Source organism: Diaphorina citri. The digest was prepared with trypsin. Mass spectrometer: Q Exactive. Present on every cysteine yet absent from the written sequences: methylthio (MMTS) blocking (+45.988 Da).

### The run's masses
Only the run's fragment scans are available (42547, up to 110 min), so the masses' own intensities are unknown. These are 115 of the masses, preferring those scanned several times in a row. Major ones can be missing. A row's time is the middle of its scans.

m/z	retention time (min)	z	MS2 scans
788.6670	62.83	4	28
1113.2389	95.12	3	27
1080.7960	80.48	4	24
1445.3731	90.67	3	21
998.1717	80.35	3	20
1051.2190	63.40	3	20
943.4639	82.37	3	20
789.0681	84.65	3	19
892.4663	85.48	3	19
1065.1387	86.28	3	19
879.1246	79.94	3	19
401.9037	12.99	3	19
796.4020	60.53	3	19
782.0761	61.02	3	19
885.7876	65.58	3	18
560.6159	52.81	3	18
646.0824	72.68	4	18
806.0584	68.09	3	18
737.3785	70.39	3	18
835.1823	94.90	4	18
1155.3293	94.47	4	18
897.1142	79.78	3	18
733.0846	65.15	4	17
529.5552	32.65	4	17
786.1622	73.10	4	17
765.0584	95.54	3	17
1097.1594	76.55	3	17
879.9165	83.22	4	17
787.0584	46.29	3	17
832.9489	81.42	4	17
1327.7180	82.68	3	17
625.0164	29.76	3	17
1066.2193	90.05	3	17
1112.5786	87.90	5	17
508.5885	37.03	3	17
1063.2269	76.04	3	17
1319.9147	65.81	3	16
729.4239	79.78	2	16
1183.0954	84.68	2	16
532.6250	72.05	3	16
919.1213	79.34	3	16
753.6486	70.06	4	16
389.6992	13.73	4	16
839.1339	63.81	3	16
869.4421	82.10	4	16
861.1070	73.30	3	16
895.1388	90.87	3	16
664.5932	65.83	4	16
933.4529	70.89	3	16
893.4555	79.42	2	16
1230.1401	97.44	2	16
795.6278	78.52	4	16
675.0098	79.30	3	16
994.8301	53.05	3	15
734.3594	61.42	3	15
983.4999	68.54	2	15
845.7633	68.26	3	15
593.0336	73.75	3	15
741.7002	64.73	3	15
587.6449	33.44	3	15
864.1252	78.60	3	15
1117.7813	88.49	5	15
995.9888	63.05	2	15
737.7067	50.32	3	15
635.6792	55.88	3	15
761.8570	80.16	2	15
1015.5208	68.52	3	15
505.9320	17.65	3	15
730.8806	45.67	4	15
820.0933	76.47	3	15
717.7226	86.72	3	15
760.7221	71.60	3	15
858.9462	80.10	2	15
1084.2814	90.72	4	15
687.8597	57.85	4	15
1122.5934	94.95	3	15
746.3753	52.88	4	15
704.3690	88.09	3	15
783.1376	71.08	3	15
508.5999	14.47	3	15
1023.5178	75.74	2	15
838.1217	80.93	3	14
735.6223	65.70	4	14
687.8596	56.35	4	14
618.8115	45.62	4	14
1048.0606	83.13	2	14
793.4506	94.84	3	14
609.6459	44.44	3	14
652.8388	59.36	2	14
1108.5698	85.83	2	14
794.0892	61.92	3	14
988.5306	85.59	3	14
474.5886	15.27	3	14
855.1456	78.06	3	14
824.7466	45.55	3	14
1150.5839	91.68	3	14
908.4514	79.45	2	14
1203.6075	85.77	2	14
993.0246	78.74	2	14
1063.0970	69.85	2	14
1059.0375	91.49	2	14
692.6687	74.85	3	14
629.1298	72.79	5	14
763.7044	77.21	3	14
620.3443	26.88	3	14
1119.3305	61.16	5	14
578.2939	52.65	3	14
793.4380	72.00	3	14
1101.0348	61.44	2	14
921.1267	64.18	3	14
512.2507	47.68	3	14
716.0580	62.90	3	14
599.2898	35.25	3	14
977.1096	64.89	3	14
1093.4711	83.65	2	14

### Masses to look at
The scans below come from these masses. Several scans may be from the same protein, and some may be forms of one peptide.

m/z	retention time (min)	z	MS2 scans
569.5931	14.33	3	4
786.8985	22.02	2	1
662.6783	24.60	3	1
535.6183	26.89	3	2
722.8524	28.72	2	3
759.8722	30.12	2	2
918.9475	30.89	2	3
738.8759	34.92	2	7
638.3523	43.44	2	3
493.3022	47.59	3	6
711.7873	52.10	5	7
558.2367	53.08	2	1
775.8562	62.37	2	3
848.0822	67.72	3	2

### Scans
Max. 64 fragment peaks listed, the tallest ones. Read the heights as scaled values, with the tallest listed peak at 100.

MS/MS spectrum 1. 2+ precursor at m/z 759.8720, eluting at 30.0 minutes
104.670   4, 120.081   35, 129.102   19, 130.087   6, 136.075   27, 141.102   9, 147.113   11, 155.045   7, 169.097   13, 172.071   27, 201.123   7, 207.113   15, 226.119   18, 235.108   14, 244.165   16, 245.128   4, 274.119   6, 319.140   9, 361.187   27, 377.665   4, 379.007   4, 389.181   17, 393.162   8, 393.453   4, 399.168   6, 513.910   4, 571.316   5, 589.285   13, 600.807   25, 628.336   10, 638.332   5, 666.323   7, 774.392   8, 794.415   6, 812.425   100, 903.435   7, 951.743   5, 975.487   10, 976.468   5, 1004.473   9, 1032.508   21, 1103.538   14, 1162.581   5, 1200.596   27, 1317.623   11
Fragment assignments:
147.113,y1 +K
571.316,y7
628.336,y8 +G
812.425,y10 +PS
975.487,y11 +Y
1032.508,y12 +G
1103.538,y13 +A
1200.596,y14 +P
600.807,y14++
172.071,b2 +GN
319.140,b3 +F
129.102,y1-H2O
130.087,y1-NH3
794.415,y10-H2O
155.045,b2-NH3
399.168,b4-NH3
141.102,int PA-CO
169.097,int PA
226.119,int PAG
245.128,int FP
389.181,int PAGY
120.081,imm F
136.075,imm Y
Candidate: GNFPAGYPSGGGGGPVK
Confidence: 0.99

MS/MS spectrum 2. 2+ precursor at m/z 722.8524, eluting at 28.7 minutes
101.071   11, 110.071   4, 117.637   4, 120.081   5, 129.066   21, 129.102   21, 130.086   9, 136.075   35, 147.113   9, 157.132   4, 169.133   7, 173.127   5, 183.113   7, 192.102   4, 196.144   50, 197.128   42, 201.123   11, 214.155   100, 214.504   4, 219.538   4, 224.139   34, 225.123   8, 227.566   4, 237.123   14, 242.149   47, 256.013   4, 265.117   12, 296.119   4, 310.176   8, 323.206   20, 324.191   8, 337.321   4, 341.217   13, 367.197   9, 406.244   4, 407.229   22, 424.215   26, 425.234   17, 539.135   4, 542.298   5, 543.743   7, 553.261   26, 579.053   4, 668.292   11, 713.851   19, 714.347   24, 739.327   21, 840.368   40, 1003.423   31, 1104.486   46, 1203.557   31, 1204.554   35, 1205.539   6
Fragment assignments:
147.113,y1 +K
310.176,y2 +Y
367.197,y3 +G
424.215,y4 +G
553.261,y5 +E
668.292,y6 +D
739.327,y7 +A
840.368,y8 +T
1003.423,y9 +Y
1104.486,y10 +T
1203.557,y11 +V
242.149,b2 +QI
341.217,b3 +V
129.102,y1-H2O
130.086,y1-NH3
543.743,y10-H2O++
224.139,b2-H2O
225.123,b2-NH3
323.206,b3-H2O
324.191,b3-NH3
425.234,b4-NH3
101.071,a1
214.155,a2
713.851,precursor-H2O++
714.347,precursor-NH3++
173.127,int VT-CO
183.113,int VT-H2O
201.123,int VT
237.123,int TY-CO
265.117,int TY
136.075,imm Y
1204.554,y11 13C
Candidate: QIVTYTADEGGYK
Confidence: 0.99

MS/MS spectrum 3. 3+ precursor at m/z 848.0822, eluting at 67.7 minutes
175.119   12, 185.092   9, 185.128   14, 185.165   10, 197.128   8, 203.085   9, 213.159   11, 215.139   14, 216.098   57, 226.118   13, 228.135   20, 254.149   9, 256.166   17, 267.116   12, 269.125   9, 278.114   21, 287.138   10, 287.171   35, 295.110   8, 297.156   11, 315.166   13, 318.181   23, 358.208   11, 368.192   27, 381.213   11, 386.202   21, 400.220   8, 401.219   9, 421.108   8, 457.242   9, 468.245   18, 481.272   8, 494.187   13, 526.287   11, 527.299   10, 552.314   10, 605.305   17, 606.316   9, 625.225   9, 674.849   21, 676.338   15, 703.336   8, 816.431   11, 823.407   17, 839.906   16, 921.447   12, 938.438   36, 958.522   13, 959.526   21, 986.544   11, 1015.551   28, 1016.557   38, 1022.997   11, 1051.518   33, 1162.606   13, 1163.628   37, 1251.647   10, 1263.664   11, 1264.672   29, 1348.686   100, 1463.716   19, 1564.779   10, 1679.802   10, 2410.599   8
Fragment assignments:
381.213,y3 +SFK
468.245,y4 +S
605.305,y5 +H
676.338,y6 +A
823.407,y7 +F
938.438,y8 +D
1051.518,y9 +I
1251.647,y11 +SI
1348.686,y12 +P
674.849,y12++
1463.716,y13 +D
1564.779,y14 +T
839.906,y15++ +N
921.447,y16++ +Y
216.098,b3 +SAG
315.166,b4 +V
386.202,b5 +A
297.156,b4-H2O
368.192,b5-H2O
481.272,b6-H2O
552.314,b7-H2O
287.171,a4
358.208,a5
185.092,int PS
185.128,int AL
203.085,int AM
228.135,int AGV
256.166,int ALA
267.116,int MY-CO
278.114,int YN
295.110,int MY
494.187,int YNTD
526.287,int PSIID
Candidate: SAGVALAMYNTDPSIIDFAHSSFK
Confidence: 0.99

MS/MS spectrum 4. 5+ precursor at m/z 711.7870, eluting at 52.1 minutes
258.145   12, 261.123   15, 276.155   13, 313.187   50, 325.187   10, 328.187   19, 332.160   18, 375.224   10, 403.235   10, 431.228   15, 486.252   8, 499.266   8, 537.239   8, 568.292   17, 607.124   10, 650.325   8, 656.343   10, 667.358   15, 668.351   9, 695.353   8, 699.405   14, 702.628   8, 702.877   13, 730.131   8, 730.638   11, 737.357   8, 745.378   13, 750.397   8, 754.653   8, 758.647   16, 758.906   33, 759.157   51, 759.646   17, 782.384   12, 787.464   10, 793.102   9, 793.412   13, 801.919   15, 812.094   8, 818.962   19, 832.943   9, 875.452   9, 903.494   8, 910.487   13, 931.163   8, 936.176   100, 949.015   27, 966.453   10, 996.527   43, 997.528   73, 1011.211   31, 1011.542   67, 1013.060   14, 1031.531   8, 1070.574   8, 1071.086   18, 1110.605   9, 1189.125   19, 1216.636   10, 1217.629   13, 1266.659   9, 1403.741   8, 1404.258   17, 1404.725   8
Fragment assignments: -
Candidate: no confident match

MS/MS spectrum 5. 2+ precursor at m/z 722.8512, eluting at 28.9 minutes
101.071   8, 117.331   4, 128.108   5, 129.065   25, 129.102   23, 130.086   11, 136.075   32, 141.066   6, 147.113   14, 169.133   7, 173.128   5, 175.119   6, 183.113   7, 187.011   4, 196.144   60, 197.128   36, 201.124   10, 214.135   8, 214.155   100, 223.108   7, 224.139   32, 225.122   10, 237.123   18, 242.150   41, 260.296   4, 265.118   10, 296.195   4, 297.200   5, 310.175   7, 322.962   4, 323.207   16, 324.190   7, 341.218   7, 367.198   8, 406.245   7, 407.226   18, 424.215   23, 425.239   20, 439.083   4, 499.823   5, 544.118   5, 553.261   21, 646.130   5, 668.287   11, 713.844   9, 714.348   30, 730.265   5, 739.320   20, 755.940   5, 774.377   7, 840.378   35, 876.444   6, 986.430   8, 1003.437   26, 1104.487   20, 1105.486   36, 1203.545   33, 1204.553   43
Same precursor as scan 2 and at about the same time. The peaks in common include that scan's y4, y5, y6, y7, y8, y9, y10 and y11.
Fragment assignments:
147.113,y1 +K
310.175,y2 +Y
367.198,y3 +G
424.215,y4 +G
553.261,y5 +E
668.287,y6 +D
739.320,y7 +A
840.378,y8 +T
1003.437,y9 +Y
1104.487,y10 +T
1203.545,y11 +V
242.150,b2 +QI
341.218,b3 +V
129.102,y1-H2O
130.086,y1-NH3
224.139,b2-H2O
225.122,b2-NH3
323.207,b3-H2O
324.190,b3-NH3
425.239,b4-NH3
101.071,a1
214.155,a2
713.844,precursor-H2O++
173.128,int VT-CO
183.113,int VT-H2O
201.124,int VT
237.123,int TY-CO
265.118,int TY
136.075,imm Y
1204.553,y11 13C
Candidate: QIVTYTADEGGYK
Confidence: 0.99

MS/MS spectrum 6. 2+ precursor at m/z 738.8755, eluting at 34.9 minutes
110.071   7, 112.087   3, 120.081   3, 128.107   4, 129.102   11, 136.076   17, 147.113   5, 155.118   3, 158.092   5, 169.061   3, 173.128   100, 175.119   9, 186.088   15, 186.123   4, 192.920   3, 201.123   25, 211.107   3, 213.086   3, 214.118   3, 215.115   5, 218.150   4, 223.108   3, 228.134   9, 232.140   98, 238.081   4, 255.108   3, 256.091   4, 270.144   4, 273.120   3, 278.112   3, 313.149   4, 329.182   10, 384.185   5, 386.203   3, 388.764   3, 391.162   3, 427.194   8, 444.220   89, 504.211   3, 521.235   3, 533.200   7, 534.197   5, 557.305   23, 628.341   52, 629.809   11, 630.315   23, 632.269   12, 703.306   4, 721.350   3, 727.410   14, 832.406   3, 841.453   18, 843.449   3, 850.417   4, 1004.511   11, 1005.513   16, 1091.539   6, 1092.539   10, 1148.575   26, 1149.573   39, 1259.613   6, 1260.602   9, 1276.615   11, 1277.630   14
Fragment assignments:
175.119,y1 +R
232.140,y2 +G
444.220,y4 +PD
557.305,y5 +L
628.341,y6 +A
727.410,y7 +V
841.453,y8 +N
1004.511,y9 +Y
1091.539,y10 +S
1148.575,y11 +G
201.123,b2 +TV
329.182,b3 +Q
386.203,b4 +G
158.092,y1-NH3
215.115,y2-NH3
427.194,y4-NH3
629.809,y12-H2O++
173.128,a2
186.088,int QG
186.123,int NV-CO
213.086,int PD
214.118,int NV
228.134,int VQ
255.108,int QGS-H2O
273.120,int QGS
278.112,int YN
112.087,imm R-NH3
136.076,imm Y
Candidate: TVQGSYNVALPDGR
Confidence: 0.99

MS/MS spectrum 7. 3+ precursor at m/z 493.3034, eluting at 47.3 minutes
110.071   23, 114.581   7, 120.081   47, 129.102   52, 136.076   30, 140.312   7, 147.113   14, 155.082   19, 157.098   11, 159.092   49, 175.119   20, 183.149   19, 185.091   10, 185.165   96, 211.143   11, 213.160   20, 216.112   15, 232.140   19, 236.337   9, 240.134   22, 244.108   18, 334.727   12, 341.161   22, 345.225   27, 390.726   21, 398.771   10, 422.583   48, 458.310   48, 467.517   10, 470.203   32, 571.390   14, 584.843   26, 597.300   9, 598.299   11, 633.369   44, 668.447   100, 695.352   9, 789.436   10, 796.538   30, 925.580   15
Fragment assignments:
175.119,y1 +R
232.140,y2 +G
345.225,y3 +I
458.310,y4 +I
571.390,y5 +I
668.447,y6 +P
334.727,y6++
796.538,y7 +K
398.771,y7++
925.580,y8 +E
584.843,y10++ +GW
633.369,y11++ +P
422.583,y11+++
213.160,b2 +LV
185.165,a2
155.082,int PG
183.149,int PI-CO
211.143,int PI
216.112,int GW-CO
244.108,int GW
341.161,int PGW
470.203,int PGWE
598.299,int PGWEK
695.352,int PGWEKP
159.092,imm W
Candidate: LVPGWEKPIIIGR
Confidence: 0.99

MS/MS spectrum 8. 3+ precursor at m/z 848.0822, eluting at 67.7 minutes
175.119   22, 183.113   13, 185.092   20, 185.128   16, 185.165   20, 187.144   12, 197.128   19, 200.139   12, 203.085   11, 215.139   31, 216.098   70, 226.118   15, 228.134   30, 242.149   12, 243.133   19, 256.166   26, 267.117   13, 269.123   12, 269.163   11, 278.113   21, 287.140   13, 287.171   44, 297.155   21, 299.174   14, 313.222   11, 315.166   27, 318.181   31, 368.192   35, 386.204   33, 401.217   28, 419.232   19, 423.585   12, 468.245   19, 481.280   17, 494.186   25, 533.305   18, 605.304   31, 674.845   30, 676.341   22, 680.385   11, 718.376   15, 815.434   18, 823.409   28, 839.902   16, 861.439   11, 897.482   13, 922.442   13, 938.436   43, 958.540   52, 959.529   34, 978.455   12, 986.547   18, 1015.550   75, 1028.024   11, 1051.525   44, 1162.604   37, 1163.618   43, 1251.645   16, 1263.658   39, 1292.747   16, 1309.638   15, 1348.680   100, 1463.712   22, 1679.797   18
The same precursor as scan 3 and at about the same time. The peaks in common include that scan's y7, y8, y9, y11, y12, y12++, y13 and y15++.
Fragment assignments:
468.245,y4
605.304,y5 +H
676.341,y6 +A
823.409,y7 +F
938.436,y8 +D
1051.525,y9 +I
1251.645,y11 +SI
1348.680,y12 +P
674.845,y12++
1463.712,y13 +D
839.902,y15++ +NT
216.098,b3 +SAG
315.166,b4 +V
386.204,b5 +A
297.155,b4-H2O
368.192,b5-H2O
481.280,b6-H2O
287.171,a4
228.134,int AGV
256.166,int ALA
494.186,int YNTD
Candidate: SAGVALAMYNTDPSIIDFAHSSFK
Confidence: 0.99

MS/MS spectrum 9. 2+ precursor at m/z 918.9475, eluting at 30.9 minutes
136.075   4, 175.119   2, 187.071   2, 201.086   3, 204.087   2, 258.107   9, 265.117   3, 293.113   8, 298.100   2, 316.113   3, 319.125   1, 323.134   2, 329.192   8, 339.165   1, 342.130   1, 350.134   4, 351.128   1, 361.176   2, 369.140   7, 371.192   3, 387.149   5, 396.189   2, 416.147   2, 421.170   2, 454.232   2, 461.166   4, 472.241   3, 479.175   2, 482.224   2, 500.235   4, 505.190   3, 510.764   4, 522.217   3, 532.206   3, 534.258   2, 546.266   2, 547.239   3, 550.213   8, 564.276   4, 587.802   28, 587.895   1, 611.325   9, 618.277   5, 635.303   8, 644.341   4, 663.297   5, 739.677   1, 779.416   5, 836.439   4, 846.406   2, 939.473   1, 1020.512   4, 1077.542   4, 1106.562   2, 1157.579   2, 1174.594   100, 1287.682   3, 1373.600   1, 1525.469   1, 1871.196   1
Fragment assignments:
175.119,y1 +R
329.192,y3 +PG
611.325,y6 +PGQ
779.416,y8 +PA
836.439,y9 +G
1020.512,y11 +PS
510.764,y11++
1077.542,y12 +G
1174.594,y13 +P
587.802,y13++
1287.682,y14 +I
644.341,y14++
293.113,b2 +YE
350.134,b3 +G
479.175,b4 +E
550.213,b5 +A
663.297,b6 +I
461.166,b4-H2O
532.206,b5-H2O
265.117,a2
522.217,a5
635.303,a6
187.071,int EG
201.086,int EA
258.107,int GEA
298.100,int EGE-H2O
316.113,int EGE
339.165,int PGPS
371.192,int GEAI
387.149,int EGEA
396.189,int PGPSG
136.075,imm Y
Candidate: YEGEAIPGPSGPAPGQPGR
Confidence: 0.99

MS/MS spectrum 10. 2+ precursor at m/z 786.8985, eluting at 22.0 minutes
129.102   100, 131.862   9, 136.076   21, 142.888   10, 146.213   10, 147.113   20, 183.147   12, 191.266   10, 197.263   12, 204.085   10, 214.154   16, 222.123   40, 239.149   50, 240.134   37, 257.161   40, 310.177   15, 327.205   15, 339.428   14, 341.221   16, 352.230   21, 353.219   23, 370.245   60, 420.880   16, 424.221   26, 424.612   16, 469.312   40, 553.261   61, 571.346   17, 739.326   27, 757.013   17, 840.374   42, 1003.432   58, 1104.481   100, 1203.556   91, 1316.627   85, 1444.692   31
Against scan 2, this peptide measures about 128.09 Da heavier. The peaks in common include that scan's y2, y4, y5, y7, y8, y9, y10 and y11. Shifted by that mass: that scan's b2 to 370.245 (b3 here), b3 to 469.312 (b4 here).
Fragment assignments:
147.113,y1 +K
310.177,y2 +Y
424.221,y4 +GG
553.261,y5 +E
739.326,y7 +AD
840.374,y8 +T
1003.432,y9 +Y
1104.481,y10 +T
1203.556,y11 +V
1316.627,y12 +I
1444.692,y13 +Q
257.161,b2 +KQ
370.245,b3 +I
469.312,b4 +V
129.102,y1-H2O
239.149,b2-H2O
240.134,b2-NH3
352.230,b3-H2O
353.219,b3-NH3
341.221,int QIV
136.076,imm Y
Candidate: KQIVTYTADEGGYK
Confidence: 0.99

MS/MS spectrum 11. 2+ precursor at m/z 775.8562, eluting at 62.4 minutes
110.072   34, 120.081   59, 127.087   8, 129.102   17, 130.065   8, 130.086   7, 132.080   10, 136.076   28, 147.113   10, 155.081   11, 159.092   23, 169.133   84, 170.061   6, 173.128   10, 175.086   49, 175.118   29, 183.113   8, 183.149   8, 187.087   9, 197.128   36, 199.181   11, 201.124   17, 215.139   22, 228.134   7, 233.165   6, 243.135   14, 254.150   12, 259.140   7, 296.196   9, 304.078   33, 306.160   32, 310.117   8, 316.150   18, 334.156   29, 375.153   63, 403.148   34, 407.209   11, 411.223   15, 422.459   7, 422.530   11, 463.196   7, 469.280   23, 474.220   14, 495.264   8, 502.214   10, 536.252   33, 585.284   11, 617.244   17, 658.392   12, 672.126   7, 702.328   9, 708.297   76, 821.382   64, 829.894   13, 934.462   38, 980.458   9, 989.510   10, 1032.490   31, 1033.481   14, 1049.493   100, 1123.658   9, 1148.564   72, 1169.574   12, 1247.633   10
Fragment assignments:
175.118,y1 +R
407.209,y3 +MT
536.252,y4 +E
708.297,y6 +GD
821.382,y7 +L
934.462,y8 +I
1049.493,y9 +D
1148.564,y10 +V
1247.633,y11 +V
304.078,b3 +CGP
403.148,b4 +V
502.214,b5 +V
617.244,b6 +D
259.140,y2-NH3
375.153,a4
474.220,a5
254.150,int GPV
296.196,int PVV
411.223,int PVVD
Candidate: CGPVVDILGDEMTR
Confidence: 0.99

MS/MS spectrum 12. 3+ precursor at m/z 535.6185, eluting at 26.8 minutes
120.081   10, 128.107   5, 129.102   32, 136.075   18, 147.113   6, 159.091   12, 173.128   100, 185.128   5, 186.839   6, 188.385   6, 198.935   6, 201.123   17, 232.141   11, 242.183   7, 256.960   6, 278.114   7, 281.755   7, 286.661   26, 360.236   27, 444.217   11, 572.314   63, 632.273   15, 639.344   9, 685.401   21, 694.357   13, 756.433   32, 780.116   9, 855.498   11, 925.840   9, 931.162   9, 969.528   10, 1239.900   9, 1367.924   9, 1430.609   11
Against scan 6, the neutral mass is about 128.10 Da heavier. Recurring here: that scan's b2. Moved by the same mass: that scan's y2 to 360.236 (y3 here), y4 to 572.314 (y5 here), y5 to 685.401 (y6 here), y6 to 756.433 (y7 here), y7 to 855.498 (y8 here).
Fragment assignments:
147.113,y1 +K
360.236,y3 +GR
572.314,y5 +PD
286.661,y5++
685.401,y6 +L
756.433,y7 +A
855.498,y8 +V
201.123,b2 +TV
129.102,y1-H2O
694.357,y13-NH3++
173.128,a2
185.128,int AL
278.114,int YN
136.075,imm Y
Candidate: TVQGSYNVALPDGRK
Confidence: 0.99

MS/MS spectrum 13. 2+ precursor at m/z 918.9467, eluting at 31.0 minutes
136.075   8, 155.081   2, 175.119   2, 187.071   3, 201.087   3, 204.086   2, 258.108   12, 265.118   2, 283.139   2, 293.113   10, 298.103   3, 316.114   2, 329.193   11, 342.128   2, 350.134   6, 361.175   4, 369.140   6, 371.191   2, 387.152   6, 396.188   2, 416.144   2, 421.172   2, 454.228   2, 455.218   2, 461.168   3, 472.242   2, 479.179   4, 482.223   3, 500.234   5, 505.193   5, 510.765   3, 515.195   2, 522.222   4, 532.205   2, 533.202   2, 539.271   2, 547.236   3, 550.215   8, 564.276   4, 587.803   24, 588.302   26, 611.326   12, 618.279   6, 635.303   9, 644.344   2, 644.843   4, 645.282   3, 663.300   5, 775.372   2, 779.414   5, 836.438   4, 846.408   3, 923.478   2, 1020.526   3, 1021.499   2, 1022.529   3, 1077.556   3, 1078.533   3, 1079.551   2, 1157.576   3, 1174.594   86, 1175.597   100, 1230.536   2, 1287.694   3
Same precursor as scan 9 and at about the same time. Shared peaks include scan 9's y6, y8, y9, y11, y11++, y13, y13++ and y14++.
Fragment assignments:
175.119,y1 +R
329.193,y3 +PG
611.326,y6 +PGQ
779.414,y8 +PA
836.438,y9 +G
923.478,y10 +S
1020.526,y11 +P
510.765,y11++
539.271,y12++ +G
1174.594,y13 +P
587.803,y13++
644.344,y14++ +I
293.113,b2 +YE
350.134,b3 +G
479.179,b4 +E
550.215,b5 +A
663.300,b6 +I
1157.576,y13-NH3
461.168,b4-H2O
532.205,b5-H2O
645.282,b6-H2O
265.118,a2
522.222,a5
635.303,a6
155.081,int PG
187.071,int EG
201.087,int EA
258.108,int GEA
283.139,int PGQ
298.103,int EGE-H2O
316.114,int EGE
371.191,int GEAI
387.152,int EGEA
396.188,int PGPSG
136.075,imm Y
588.302,y13++ 13C
1175.597,y13 13C
Candidate: YEGEAIPGPSGPAPGQPGR
Confidence: 0.99

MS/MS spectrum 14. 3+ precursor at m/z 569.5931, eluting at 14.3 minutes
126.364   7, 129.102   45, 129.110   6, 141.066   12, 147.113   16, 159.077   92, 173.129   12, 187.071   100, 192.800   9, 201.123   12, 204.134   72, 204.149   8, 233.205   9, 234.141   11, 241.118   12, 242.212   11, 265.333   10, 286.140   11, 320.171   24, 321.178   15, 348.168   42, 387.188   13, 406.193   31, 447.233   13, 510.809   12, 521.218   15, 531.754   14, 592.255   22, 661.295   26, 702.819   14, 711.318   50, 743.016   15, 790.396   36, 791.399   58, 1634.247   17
Fragment assignments:
147.113,y1 +K
204.134,y2 +G
406.193,y4 +SD
521.218,y5 +D
592.255,y6 +A
711.318,y14++
187.071,b2 +DA
286.140,b3 +V
387.188,b4 +T
129.102,y1-H2O
159.077,a2
173.129,int VT-CO
201.123,int VT
Candidate: DAVTGSDFGHKADSDGK
Confidence: 0.99

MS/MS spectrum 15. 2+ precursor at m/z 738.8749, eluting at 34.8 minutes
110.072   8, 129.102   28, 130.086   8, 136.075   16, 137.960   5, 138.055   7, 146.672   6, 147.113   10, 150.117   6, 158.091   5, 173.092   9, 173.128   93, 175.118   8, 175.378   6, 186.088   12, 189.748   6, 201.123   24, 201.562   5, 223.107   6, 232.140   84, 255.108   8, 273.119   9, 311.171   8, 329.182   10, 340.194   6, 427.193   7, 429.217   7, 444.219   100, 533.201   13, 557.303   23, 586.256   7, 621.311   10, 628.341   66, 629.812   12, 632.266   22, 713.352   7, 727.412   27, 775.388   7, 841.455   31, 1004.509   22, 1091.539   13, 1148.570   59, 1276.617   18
The same precursor as scan 6 and at about the same time. Shared peaks include that scan's y4, y5, y6, y7, y8, y9, y10 and y11.
Fragment assignments:
175.118,y1 +R
232.140,y2 +G
444.219,y4 +PD
557.303,y5 +L
628.341,y6 +A
727.412,y7 +V
841.455,y8 +N
1004.509,y9 +Y
1091.539,y10 +S
1148.570,y11 +G
1276.617,y12 +Q
201.123,b2 +TV
329.182,b3 +Q
158.091,y1-NH3
427.193,y4-NH3
629.812,y12-H2O++
311.171,b3-H2O
173.128,a2
186.088,int QG
255.108,int QGS-H2O
273.119,int QGS
136.075,imm Y
Candidate: TVQGSYNVALPDGR
Confidence: 0.99

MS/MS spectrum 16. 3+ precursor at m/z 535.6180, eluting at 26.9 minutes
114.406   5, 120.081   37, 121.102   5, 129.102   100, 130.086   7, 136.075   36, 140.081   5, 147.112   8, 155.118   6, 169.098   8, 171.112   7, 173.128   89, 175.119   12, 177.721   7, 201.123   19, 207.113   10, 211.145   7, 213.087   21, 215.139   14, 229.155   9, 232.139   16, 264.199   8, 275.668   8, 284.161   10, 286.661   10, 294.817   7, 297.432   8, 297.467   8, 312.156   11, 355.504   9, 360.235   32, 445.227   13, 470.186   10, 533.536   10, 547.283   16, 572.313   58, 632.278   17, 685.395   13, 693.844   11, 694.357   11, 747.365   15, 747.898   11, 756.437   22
The same precursor as scan 12 and at about the same time. The peaks in common include that scan's b2, y1, y3, y5, y5++, y6 and y7.
Fragment assignments:
147.112,y1 +K
360.235,y3 +GR
572.313,y5 +PD
286.661,y5++
685.395,y6 +L
756.437,y7 +A
201.123,b2 +TV
129.102,y1-H2O
130.086,y1-NH3
694.357,y13-NH3++
312.156,b3-NH3
173.128,a2
171.112,int VA
211.145,int LP
213.087,int PD
136.075,imm Y
Candidate: TVQGSYNVALPDGRK
Confidence: 0.90

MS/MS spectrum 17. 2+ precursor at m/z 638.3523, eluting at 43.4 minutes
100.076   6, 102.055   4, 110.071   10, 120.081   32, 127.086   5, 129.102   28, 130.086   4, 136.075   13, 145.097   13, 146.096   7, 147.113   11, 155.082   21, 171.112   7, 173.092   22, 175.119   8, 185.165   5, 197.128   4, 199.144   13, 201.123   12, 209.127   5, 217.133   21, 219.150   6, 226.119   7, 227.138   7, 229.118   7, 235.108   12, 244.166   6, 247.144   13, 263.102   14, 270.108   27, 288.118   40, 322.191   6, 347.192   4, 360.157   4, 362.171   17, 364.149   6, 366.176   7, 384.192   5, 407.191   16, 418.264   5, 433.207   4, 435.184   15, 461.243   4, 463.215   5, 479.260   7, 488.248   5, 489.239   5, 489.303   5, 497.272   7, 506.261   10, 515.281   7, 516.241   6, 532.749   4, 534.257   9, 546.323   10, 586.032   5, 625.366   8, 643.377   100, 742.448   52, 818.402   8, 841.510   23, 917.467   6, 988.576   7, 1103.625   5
Fragment assignments:
147.113,y1 +K
418.264,y4 +GTL
489.303,y5 +A
546.323,y6 +G
643.377,y7 +P
322.191,y7++
742.448,y8 +V
841.510,y9 +V
988.576,y10 +F
173.092,b2 +AT
288.118,b3 +D
435.184,b4 +F
534.257,b5 +V
129.102,y1-H2O
130.086,y1-NH3
625.366,y7-H2O
155.082,b2-H2O
270.108,b3-H2O
516.241,b5-H2O
145.097,a2
407.191,a4
506.261,a5
197.128,int VP
199.144,int VV
219.150,int FV-CO
226.119,int PGA
235.108,int DF-CO
247.144,int FV
263.102,int DF
362.171,int DFV
364.149,int TDF
463.215,int TDFV
497.272,int PGAGTL
120.081,imm F
Candidate: ATDFVVPGAGTLK
Confidence: 0.99

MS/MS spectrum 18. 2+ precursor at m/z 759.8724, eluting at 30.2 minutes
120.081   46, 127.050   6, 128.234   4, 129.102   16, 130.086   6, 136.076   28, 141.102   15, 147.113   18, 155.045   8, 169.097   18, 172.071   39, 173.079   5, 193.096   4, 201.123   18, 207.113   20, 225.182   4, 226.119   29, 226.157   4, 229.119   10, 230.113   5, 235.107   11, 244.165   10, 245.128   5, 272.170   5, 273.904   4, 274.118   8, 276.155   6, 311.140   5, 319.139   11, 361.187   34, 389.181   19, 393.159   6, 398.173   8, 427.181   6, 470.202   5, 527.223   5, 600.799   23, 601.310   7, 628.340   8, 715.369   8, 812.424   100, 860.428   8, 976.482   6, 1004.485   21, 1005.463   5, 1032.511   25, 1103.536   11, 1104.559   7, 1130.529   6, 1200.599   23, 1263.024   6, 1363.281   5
The same precursor as scan 1 and at about the same time. The peaks in common include scan 1's b2, b3, y1, y8, y10, y12, y14 and y14++.
Fragment assignments:
147.113,y1 +K
628.340,y8
715.369,y9 +S
812.424,y10 +P
1032.511,y12 +GY
1200.599,y14 +PA
600.799,y14++
172.071,b2 +GN
319.139,b3 +F
129.102,y1-H2O
130.086,y1-NH3
155.045,b2-NH3
470.202,b5-NH3
527.223,b6-NH3
141.102,int PA-CO
169.097,int PA
226.119,int PAG
245.128,int FP
389.181,int PAGY
120.081,imm F
136.076,imm Y
Candidate: GNFPAGYPSGGGGGPVK
Confidence: 0.99

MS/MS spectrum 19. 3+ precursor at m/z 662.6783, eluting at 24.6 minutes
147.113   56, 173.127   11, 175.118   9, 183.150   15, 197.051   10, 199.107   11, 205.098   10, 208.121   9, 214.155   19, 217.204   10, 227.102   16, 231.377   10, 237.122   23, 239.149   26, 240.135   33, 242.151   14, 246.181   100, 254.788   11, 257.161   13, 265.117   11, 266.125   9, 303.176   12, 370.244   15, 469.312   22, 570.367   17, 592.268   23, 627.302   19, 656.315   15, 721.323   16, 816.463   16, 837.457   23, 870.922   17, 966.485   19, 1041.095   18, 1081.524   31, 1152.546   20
Compared with scan 10, the neutral mass is about 413.23 Da heavier. The peaks in common include that scan's b2, b3, b4 and y1. Shifted by that mass: that scan's y5 to 966.485 (y9 here), y7 to 1152.546 (y11 here).
Fragment assignments:
147.113,y1 +K
246.181,y2 +V
966.485,y9
1081.524,y10 +D
1152.546,y11 +A
627.302,y12++ +T
257.161,b2 +KQ
370.244,b3 +I
469.312,b4 +V
570.367,b5 +T
870.922,b16++
239.149,b2-H2O
240.135,b2-NH3
816.463,b7-H2O
214.155,int QI-CO
237.122,int TY-CO
242.151,int QI
265.117,int TY
Candidate: KQIVTYTADEGGYKADVK
Confidence: 0.99

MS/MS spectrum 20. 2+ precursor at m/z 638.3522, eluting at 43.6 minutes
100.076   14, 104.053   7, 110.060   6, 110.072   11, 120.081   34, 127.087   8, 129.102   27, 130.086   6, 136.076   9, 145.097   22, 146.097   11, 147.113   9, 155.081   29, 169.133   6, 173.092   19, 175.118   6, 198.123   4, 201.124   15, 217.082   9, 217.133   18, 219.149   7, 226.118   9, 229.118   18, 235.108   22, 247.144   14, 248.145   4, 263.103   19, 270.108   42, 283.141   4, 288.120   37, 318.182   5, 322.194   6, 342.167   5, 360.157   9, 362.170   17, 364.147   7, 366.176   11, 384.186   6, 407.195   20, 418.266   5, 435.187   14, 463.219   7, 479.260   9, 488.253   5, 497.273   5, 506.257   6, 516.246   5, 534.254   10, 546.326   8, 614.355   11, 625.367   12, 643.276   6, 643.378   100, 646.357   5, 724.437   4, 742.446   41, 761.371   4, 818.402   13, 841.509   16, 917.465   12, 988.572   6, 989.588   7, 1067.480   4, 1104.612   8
The same precursor as scan 17 and at about the same time. Shared peaks include scan 17's b5, y1, y4, y6, y7, y7++, y8 and y9.
Fragment assignments:
147.113,y1 +K
418.266,y4 +GTL
546.326,y6 +GA
643.378,y7 +P
322.194,y7++
742.446,y8 +V
841.509,y9 +V
173.092,b2 +AT
288.120,b3 +D
435.187,b4 +F
534.254,b5 +V
129.102,y1-H2O
130.086,y1-NH3
625.367,y7-H2O
724.437,y8-H2O
155.081,b2-H2O
270.108,b3-H2O
516.246,b5-H2O
145.097,a2
407.195,a4
506.257,a5
217.082,int TD
219.149,int FV-CO
226.118,int PGA
235.108,int DF-CO
247.144,int FV
263.103,int DF
283.141,int PGAG
362.170,int DFV
364.147,int TDF
384.186,int PGAGT
463.219,int TDFV
497.273,int PGAGTL
120.081,imm F
Candidate: ATDFVVPGAGTLK
Confidence: 0.99

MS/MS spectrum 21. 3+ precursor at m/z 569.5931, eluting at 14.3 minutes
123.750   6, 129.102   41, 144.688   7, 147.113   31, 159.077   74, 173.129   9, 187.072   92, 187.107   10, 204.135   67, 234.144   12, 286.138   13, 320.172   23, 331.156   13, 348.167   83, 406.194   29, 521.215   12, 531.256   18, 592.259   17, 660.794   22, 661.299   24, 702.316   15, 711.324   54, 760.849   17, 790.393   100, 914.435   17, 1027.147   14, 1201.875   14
The same precursor as scan 14 and at about the same time. The peaks in common include scan 14's b2, b3, y1, y2, y4, y5, y6 and y14++.
Fragment assignments:
147.113,y1 +K
204.135,y2 +G
406.194,y4 +SD
521.215,y5 +D
592.259,y6 +A
914.435,y9 +GHK
531.256,y10++ +F
660.794,y13++ +GSD
711.324,y14++ +T
760.849,y15++ +V
187.072,b2 +DA
286.138,b3 +V
129.102,y1-H2O
187.107,y2-NH3
702.316,y14-H2O++
159.077,a2
661.299,y13++ 13C
Candidate: DAVTGSDFGHKADSDGK
Confidence: 0.99

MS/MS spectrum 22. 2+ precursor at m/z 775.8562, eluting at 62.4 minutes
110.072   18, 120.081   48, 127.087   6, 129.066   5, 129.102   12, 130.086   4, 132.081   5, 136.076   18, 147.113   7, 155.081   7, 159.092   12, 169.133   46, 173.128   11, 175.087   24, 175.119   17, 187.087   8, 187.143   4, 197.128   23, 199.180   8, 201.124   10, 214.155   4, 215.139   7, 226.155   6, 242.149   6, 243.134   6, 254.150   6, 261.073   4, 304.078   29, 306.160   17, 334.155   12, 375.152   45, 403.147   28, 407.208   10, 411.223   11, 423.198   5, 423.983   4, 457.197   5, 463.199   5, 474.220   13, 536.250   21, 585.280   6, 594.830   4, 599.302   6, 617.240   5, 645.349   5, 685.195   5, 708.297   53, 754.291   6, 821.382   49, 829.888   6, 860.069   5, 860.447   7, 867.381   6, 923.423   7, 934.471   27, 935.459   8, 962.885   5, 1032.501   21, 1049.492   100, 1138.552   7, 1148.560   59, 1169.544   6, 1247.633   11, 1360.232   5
Same precursor as scan 11 and at about the same time. Recurring here: scan 11's y3, y4, y6, y7, y8, y9, y10 and y11.
Fragment assignments:
175.119,y1 +R
407.208,y3 +MT
536.250,y4 +E
708.297,y6 +GD
821.382,y7 +L
934.471,y8 +I
1049.492,y9 +D
1148.560,y10 +V
1247.633,y11 +V
304.078,b3 +CGP
403.147,b4 +V
617.240,b6 +VD
375.152,a4
127.087,int GP-CO
155.081,int GP
169.133,int PV-CO
197.128,int PV
254.150,int GPV
411.223,int PVVD
Candidate: CGPVVDILGDEMTR
Confidence: 0.99

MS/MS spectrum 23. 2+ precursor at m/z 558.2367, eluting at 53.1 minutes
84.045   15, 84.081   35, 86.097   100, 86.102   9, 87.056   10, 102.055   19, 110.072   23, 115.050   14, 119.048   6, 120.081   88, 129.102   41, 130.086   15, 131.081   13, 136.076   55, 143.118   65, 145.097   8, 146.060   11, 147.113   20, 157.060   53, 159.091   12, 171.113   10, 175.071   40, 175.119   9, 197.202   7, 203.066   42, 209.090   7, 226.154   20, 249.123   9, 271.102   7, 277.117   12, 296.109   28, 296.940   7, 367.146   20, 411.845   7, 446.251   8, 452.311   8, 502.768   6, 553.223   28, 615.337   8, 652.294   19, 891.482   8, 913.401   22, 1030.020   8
Fragment assignments:
147.113,y1 +K
296.109,y2 +C
367.146,y3 +A
553.223,y4 +W
652.294,y5 +V
913.401,y8 +GGF
203.066,b2 +SD
129.102,y1-H2O
130.086,y1-NH3
175.071,a2
84.081,imm K-NH3
120.081,imm F
159.091,imm W
Candidate: SDGGFVWACK
Confidence: 0.99

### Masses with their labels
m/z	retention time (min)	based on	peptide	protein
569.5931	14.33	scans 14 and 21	DAVTGSDFGHKADSDGK	Pro-resilin-like isoform X1 (A0A1S3D3B7)
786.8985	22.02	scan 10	KQIVTYTADEGGYK	Pro-resilin-like isoform X1 (A0A1S3D3B7)
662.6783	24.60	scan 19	KQIVTYTADEGGYKADVK	Pro-resilin-like isoform X1 (A0A1S3D3B7)
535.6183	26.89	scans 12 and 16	TVQGSYNVALPDGRK	Pro-resilin-like isoform X1 (A0A1S3D3B7)
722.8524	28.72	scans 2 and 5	QIVTYTADEGGYK	Pro-resilin-like isoform X1 (A0A1S3D3B7)
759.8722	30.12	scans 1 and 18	GNFPAGYPSGGGGGPVK	Pro-resilin-like isoform X1 (A0A1S3D3B7)
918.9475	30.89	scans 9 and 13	YEGEAIPGPSGPAPGQPGR	Pro-resilin-like isoform X1 (A0A1S3D3B7)
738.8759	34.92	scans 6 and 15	TVQGSYNVALPDGR	Pro-resilin-like isoform X1 (A0A1S3D3B7)
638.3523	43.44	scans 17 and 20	ATDFVVPGAGTLK	Isocitrate dehydrogenase [NADP] (A0A1S3DMV7)
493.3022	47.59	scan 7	LVPGWEKPIIIGR	Isocitrate dehydrogenase [NADP] (A0A1S3DMV7)
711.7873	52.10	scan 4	not assigned	-
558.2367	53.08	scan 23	SDGGFVWACK	Isocitrate dehydrogenase [NADP] (A0A1S3DMV7)
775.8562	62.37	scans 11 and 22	CGPVVDILGDEMTR	Isocitrate dehydrogenase [NADP] (A0A1S3DMV7)
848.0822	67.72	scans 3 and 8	SAGVALAMYNTDPSIIDFAHSSFK	Isocitrate dehydrogenase [NADP] (A0A1S3DMV7)

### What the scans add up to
- Scans 1, 2, 5, 6, 9, 10, 12, 13, 14, 15, 16, 18, 19 and 21: 8 peptides of Pro-resilin-like isoform X1 (LOC103510569, A0A1S3D3B7). These scans cover residues 74-141 and 180-196 of its 207 residues.
- Scans 3, 7, 8, 11, 17, 20, 22 and 23: 5 peptides of Isocitrate dehydrogenase [NADP] (LOC103521675, A0A1S3DMV7). These scans cover residues 6-19, 119-131, 140-152, 172-195 and 258-267 of its 408 residues.